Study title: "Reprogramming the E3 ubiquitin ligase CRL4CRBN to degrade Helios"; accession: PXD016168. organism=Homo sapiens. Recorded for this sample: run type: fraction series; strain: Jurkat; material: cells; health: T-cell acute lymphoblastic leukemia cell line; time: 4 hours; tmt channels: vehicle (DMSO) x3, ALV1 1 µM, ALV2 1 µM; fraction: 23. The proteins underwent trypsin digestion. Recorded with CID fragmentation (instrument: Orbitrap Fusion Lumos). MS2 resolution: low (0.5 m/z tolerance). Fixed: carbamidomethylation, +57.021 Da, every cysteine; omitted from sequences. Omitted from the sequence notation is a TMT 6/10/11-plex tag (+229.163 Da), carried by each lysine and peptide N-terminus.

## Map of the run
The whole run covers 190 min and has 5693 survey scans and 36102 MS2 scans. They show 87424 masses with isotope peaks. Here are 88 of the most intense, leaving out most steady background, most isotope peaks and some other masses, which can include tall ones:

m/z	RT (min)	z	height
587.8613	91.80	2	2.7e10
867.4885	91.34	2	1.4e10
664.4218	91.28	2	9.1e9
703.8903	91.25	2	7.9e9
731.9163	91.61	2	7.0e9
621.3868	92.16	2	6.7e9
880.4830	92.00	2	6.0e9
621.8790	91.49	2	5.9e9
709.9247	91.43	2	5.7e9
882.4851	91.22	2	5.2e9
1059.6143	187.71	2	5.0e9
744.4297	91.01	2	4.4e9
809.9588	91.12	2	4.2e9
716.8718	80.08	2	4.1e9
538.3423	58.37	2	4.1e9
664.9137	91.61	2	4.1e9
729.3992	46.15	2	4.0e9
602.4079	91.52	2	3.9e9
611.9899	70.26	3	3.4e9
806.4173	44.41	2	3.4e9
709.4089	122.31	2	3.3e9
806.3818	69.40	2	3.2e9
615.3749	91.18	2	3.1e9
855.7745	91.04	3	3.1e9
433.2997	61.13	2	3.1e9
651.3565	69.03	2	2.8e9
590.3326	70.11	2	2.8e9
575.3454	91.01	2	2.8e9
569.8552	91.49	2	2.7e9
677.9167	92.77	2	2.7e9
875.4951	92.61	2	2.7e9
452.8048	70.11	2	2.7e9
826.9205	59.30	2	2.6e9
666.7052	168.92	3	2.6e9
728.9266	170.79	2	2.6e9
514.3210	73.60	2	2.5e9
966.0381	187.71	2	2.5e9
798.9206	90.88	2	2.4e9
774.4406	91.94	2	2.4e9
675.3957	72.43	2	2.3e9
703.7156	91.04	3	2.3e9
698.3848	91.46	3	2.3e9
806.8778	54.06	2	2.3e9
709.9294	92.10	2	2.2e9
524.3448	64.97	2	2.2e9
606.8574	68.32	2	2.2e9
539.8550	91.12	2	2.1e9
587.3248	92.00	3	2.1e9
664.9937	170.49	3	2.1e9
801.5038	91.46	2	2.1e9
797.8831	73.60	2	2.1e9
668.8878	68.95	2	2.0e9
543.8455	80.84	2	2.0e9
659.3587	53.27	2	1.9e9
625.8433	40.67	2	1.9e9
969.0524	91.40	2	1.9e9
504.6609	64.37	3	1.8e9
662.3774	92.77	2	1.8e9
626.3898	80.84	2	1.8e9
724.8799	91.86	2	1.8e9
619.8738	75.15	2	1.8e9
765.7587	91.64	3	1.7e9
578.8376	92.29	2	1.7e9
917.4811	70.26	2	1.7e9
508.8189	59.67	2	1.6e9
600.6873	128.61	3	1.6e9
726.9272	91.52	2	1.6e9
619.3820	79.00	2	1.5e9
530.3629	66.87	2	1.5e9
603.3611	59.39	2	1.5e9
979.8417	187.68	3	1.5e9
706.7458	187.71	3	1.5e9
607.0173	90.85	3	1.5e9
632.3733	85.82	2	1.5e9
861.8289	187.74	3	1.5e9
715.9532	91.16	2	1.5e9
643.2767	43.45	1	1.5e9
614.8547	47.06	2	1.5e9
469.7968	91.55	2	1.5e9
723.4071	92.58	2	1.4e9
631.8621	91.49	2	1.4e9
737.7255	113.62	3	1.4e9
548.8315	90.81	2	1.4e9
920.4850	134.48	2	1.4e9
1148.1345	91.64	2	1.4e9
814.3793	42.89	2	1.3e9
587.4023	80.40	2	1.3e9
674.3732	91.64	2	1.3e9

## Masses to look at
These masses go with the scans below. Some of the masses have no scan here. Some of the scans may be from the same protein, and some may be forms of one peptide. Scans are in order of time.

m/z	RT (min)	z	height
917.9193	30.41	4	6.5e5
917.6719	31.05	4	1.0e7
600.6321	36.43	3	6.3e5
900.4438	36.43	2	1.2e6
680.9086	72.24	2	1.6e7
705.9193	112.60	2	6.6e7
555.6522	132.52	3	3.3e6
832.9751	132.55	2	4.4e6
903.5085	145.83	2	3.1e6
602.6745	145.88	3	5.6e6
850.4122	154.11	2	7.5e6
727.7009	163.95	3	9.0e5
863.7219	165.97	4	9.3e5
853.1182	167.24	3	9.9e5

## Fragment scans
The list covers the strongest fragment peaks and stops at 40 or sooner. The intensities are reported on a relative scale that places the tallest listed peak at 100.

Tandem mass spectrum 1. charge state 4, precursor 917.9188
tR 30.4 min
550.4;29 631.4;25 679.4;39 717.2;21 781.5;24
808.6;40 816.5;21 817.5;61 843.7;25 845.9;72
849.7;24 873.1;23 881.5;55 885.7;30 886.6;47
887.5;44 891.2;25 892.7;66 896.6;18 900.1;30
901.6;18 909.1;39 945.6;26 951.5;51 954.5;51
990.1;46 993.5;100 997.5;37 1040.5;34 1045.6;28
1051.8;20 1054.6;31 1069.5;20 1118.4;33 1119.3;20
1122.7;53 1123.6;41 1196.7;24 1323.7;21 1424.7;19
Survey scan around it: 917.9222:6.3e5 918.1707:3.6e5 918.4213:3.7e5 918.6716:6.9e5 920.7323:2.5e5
Peptide: TIEEN[Deamidated]SFGSQTHEAASNSDSSHEGQEESSK
Confidence: 60%
Not ruled out: TIEENSFGSQ[Deamidated]THEAASNSDSSHEGQEESSK 20%
Same sequence; the site is what is uncertain.
Source protein: Golgin subfamily A member 5 (GOLGA5, Q8TBA6), if the peptide is right
Ions assigned (first sequence):
y7 993.5
b13++ 845.9
b5 817.5
b14++ 881.5
y8 or y19++ 1122.7
y25+++ or b16-H2O++ 951.5
y16++ 954.5
y17++ 990.1
y5 808.6
y4 679.4
b26+++ 997.5
b27+++ 1040.5
b19++ 1118.4
y18++ 1054.6
y3 550.4
y18-H2O++ 1045.6
y16-H2O++ or y25-H2O+++ 945.6
b21-H2O++ 1196.7
b12++ 781.5
b10 1323.7
b28+++ 1069.5
b11 1424.7

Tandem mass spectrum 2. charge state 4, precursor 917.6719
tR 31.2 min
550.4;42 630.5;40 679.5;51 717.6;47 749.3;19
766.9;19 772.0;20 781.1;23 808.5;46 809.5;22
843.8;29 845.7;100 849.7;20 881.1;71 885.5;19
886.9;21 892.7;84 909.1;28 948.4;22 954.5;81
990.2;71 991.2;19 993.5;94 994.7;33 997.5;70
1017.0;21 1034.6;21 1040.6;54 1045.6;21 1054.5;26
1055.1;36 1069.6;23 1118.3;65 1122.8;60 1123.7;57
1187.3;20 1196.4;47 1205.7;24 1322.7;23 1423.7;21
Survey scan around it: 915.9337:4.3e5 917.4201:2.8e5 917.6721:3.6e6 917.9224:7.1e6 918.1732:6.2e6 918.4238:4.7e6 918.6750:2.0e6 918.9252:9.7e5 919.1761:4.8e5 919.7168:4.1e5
Peptide: TIEENSFGSQTHEAASNSDSSHEGQEESSK
Confidence: 90%
Not ruled out: none in contention
Source protein: Golgin subfamily A member 5 (GOLGA5, Q8TBA6)
Ions assigned:
b13++ 845.7
y7 993.5
b23+++ 892.7
y16++ 954.5
y17++ 990.2
b14++ 881.1
b26+++ 997.5
b19++ 1118.3
y8 or y19++ 1122.8
y4 679.5
y11++ 717.6
y5 808.5
y3 550.4
y9++ 630.5
y7 iso1 994.7
y18++ 1054.5
b10 1322.7
b12++ 781.1
y5 iso1 809.5
b17++ 1017.0
y18-H2O++ 1045.6
b11 1423.7
b22+++ 849.7
b6-H2O 885.5
y19+++ 749.3

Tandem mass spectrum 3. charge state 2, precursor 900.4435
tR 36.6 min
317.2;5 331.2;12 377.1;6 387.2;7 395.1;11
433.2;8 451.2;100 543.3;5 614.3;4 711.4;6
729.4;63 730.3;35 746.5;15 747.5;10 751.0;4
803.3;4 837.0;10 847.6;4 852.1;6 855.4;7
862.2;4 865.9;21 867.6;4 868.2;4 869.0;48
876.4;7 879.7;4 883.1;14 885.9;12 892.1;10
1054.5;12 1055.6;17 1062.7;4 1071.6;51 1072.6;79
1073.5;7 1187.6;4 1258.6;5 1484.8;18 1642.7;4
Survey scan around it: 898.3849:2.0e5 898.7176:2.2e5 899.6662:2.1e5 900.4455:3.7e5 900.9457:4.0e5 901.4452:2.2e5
Peptide: SPEADPVEPACGVSR
Confidence: 90%
Not ruled out: none in contention
Source protein: Protein FAM110B (FAM110B, Q8TC76)
Ions assigned:
b5 729.4
y10 1071.6
b5 iso1 730.3
y7 746.5
b8 1054.5
b5-H2O 711.4
b1 317.2
b3 543.3
b4 614.3

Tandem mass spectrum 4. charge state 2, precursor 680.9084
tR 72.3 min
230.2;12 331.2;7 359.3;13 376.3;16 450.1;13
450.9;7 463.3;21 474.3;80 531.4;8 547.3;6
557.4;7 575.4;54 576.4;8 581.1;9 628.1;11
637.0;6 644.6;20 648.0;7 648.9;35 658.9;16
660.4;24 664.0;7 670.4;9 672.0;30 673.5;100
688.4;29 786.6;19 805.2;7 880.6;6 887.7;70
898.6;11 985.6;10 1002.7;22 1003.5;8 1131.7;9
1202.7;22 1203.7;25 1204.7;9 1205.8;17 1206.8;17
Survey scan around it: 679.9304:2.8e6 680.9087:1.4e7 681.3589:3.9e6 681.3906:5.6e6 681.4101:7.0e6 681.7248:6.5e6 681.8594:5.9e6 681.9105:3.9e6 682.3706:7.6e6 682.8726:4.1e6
Peptide: EDTLPLSK
Confidence: 99%
Not ruled out: none in contention
Source protein: Serine/threonine-protein phosphatase 4 regulatory subunit 3A (PPP4R3A, Q6IN85)
Ions assigned:
y4 673.5
b2 474.3
y6 887.7
b3 575.4
precursor-H2O++ 672.0
b4 688.4
a4 660.4
y7 1002.7
y2 463.3
y5 786.6
y1 376.3
b1 359.3
b6 898.6
b7 985.6
b4-H2O 670.4
y7 iso1 1003.5
b3-H2O 557.4
a1 331.2
a3 547.3
b6-H2O 880.6

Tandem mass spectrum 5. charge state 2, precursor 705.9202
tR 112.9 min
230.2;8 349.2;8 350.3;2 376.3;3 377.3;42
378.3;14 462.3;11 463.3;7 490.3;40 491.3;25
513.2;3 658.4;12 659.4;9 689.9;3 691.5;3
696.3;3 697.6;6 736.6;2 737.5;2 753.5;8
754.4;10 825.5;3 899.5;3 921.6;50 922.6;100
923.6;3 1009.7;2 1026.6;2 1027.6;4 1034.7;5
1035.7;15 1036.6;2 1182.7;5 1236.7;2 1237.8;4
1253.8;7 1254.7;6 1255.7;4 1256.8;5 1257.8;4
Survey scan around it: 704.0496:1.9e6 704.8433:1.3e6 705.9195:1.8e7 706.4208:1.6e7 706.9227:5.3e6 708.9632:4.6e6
Peptide: FIPAPPSSPLR
Confidence: 99%
Not ruled out: none in contention
Source protein: CCR4-NOT transcription complex subunit 10 (CNOT10, Q9H9A5)
Ions assigned:
b7-NH3 922.6
y9 921.6
b1 377.3
b2 490.3
b1 iso1 378.3
b4 658.4
a2 462.3
a1 349.2
y7 753.5
y10 1034.7
b7-NH3 iso1 923.6
b5-H2O 737.5
b8 1026.6
b10 1236.7

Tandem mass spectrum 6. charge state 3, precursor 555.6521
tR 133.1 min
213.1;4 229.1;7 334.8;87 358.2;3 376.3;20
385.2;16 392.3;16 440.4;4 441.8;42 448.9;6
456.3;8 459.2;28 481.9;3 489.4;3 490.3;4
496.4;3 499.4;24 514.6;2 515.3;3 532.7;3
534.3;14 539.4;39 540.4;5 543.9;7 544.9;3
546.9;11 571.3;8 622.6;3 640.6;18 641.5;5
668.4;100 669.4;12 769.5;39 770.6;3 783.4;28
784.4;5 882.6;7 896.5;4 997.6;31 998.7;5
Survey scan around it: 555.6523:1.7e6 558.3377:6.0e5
Peptide: PLVTELDPDAPIR
Confidence: 99%
Not ruled out: none in contention
Source protein: Nuclear pore complex protein Nup107 (NUP107, P57740)
Ions assigned:
y6 668.4
y6++ 334.8
b6++ 441.8
b3 539.4
b5 769.5
b7 997.6
y7 783.4
b7++ 499.4
b10++ or b4 640.6
y7++ 392.3
y3 385.2
y6 iso1 669.4
y4 456.3
y5 571.3
b6 882.6
y8++ 448.9
b7 iso1 998.7
b3 iso1 540.4
y7 iso1 784.4
y8 896.5
b2 440.4
b7-H2O++ 490.3
b5 iso1 770.6

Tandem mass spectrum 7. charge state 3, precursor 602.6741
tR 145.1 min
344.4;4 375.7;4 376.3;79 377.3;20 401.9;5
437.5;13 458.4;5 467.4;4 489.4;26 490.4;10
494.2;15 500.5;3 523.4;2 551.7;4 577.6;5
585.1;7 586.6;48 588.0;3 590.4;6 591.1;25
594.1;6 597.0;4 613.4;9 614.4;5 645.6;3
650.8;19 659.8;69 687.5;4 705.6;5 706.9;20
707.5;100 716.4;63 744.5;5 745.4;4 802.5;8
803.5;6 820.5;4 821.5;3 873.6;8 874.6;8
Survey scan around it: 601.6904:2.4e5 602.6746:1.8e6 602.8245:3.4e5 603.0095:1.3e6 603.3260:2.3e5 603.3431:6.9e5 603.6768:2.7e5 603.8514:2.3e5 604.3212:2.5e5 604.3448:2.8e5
Peptide: QAAIMELDDTLK
Confidence: 99%
Not ruled out: none in contention
Source protein: Serine/threonine-protein phosphatase 2A catalytic subunit beta isoform (PPP2CB, P62714) (or a close relative)
Ions assigned:
y1 376.3
b11++ 716.4
y2 489.4
b11-H2O++ 706.9
y1 iso1 377.3
b7++ 494.2
b6++ 437.5
y2 iso1 490.4
b4 613.4
y5-H2O 802.5
b6 873.6
b4 iso1 614.4
b5 744.5
y4 705.6
y4-H2O 687.5
y5 820.5
y6++ 467.4
b3 500.5

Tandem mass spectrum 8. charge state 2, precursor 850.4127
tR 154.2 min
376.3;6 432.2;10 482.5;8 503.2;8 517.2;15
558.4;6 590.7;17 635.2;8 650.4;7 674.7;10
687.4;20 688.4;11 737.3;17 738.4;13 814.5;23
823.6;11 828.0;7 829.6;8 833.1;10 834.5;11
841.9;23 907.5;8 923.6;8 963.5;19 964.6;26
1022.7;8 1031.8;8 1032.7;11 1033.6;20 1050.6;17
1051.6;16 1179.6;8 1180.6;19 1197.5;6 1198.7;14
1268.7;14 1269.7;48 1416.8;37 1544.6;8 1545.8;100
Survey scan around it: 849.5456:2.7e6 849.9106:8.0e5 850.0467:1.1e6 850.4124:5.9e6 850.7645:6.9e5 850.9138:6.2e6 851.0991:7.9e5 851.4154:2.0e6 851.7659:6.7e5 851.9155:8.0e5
Peptide: QAEEYLSFAFEH
Confidence: 99%
Not ruled out: none in contention
Source protein: PCI domain-containing protein 2 (PCID2, Q5JVF3)
Ions assigned:
b4 687.4
b7-NH3 1033.6
b6 963.5
b8-NH3 1180.6
b7 1050.6
y6 737.3
b9 1268.7
b4 iso1 688.4
y3 432.2
b8-H2O 1179.6
b11 1544.6
y4 503.2
y5 650.4
b3 558.4
b8 1197.5

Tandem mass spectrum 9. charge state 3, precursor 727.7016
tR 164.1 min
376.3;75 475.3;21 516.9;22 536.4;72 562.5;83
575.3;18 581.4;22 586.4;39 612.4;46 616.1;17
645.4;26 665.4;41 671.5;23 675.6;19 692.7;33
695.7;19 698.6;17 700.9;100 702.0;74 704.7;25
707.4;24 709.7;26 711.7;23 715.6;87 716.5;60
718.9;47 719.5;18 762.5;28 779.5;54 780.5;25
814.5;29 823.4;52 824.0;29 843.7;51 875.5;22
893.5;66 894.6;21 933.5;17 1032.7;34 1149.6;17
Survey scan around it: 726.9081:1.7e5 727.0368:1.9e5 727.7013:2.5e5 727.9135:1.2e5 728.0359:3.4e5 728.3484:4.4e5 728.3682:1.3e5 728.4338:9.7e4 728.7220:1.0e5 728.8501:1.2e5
Peptide: ELDQW[Dioxidation]VEQLNECK
Confidence: 90%
Not ruled out: none in contention
Source protein: Serine/threonine-protein phosphatase 2A catalytic subunit beta isoform (PPP2CB, P62714)
Ions assigned:
y1 376.3
y2 536.4
y4 779.5
b11++ 823.4
y3 665.4
b6 1032.7
b11-H2O++ 814.5
y4-NH3 762.5
b8++ 645.4
y4 iso1 780.5
b6++ 516.9
b7++ 581.4
y5-NH3 875.5
y7++ 575.3
y7 1149.6
y8-H2O++ 616.1
b5 933.5

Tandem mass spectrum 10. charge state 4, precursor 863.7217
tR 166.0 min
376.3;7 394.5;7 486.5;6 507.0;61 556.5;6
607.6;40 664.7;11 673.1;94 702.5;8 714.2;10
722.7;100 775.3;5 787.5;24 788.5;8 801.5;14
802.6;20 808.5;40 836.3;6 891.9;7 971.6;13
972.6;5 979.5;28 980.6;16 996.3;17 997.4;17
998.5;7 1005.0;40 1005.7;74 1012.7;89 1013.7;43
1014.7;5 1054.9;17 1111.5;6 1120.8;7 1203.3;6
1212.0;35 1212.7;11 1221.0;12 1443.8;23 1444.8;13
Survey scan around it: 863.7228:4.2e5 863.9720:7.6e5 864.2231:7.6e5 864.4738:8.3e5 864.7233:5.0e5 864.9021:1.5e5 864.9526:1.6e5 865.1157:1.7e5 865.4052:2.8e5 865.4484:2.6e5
Peptide: SASQVVGLNQMVPQIEGNTGTVPQPTNVK
Confidence: 90%
Not ruled out: none in contention
Source protein: Zinc finger CCHC domain-containing protein 2 (ZCCHC2, Q9C0B9)
Ions assigned:
b12++ 722.7
b11++ 673.1
y7 1012.7
y7++ 507.0
y7 iso1 1013.7
y17++ 1005.0
b22-H2O++ 1212.0
y5 787.5
b12 1443.8
y18++ 1054.9
y17-H2O++ 996.3
b6 801.5
b12 iso1 1444.8
b8 971.6
b22++ 1221.0
y9 1212.7
y5 iso1 788.5
b5 702.5
y5++ 394.5
y1 376.3
y8++ 556.5
b8++ 486.5
y14++ 836.3
b8 iso1 972.6

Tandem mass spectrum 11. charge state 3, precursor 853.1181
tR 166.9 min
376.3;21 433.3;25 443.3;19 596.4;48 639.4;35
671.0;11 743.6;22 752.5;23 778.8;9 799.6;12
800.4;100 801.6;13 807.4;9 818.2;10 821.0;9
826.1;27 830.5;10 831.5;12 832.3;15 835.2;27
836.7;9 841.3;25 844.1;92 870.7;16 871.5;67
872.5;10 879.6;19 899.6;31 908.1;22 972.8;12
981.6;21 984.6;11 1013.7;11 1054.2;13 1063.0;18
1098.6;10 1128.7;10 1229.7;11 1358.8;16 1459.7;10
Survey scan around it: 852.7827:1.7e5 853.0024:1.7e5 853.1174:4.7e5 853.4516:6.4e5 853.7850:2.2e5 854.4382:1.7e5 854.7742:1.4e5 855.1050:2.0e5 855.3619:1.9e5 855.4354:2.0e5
Peptide: NVPVLFNDTETNLAGM[Oxidation]YGK
Confidence: 99%
Not ruled out: none in contention
Source protein: Golgin subfamily A member 5 (GOLGA5, Q8TBA6)
Ions assigned:
y5 800.4
b13++ 844.1
y6 871.5
y3 596.4
b4 639.4
b6 899.6
b13-H2O++ 835.2
y2 433.3
b5 752.5
b15++ 908.1
y4 743.6
y1 376.3
b16++ 981.6
b2 443.3
b14++ 879.6
b17++ 1063.0
b10 1358.8
b14-H2O++ 870.7
y5 iso1 801.6
b17-H2O++ 1054.2
b16-H2O++ 972.8
b10-H2O++ 671.0
b9 1229.7
b7 1013.7
y7 984.6
b8 1128.7
y8 1098.6
b11 1459.7
y6 iso1 872.5
y13-H2O++ 821.0

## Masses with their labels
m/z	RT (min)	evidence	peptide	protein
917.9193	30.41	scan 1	TIEEN[Deamidated]SFGSQTHEAASNSDSSHEGQEESSK (uncertain)	GOLGA5, if the peptide is right
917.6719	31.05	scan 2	TIEENSFGSQTHEAASNSDSSHEGQEESSK	GOLGA5
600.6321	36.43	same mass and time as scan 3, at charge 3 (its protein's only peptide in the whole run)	SPEADPVEPACGVSR	FAM110B (rests on one peptide)
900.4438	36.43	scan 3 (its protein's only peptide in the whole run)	SPEADPVEPACGVSR	FAM110B (rests on one peptide)
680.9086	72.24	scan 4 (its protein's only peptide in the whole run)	EDTLPLSK	PPP4R3A (rests on one peptide)
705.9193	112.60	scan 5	FIPAPPSSPLR	CNOT10
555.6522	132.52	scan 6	PLVTELDPDAPIR	NUP107
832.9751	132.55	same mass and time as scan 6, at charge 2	PLVTELDPDAPIR	NUP107
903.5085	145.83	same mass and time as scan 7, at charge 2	QAAIMELDDTLK	PPP2CB (or a close relative)
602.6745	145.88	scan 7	QAAIMELDDTLK	PPP2CB (or a close relative)
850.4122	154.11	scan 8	QAEEYLSFAFEH	PCID2
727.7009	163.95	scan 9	ELDQW[Dioxidation]VEQLNECK	PPP2CB
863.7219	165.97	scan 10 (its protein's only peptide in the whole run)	SASQVVGLNQMVPQIEGNTGTVPQPTNVK	ZCCHC2 (rests on one peptide)
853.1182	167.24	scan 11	NVPVLFNDTETNLAGM[Oxidation]YGK	GOLGA5

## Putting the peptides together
- Scans 2 and 11: 2 peptides of Golgin subfamily A member 5 (GOLGA5, Q8TBA6). These scans cover residues 170-199 and 654-672 of its 731 residues. Scan 1 may belong here too.
- Scans 7 and 9: 2 peptides of Serine/threonine-protein phosphatase 2A catalytic subunit beta isoform (PPP2CB, P62714). These scans cover residues 9-21 and 272-283 of its 309 residues. 1 of the peptides could also come from a close relative.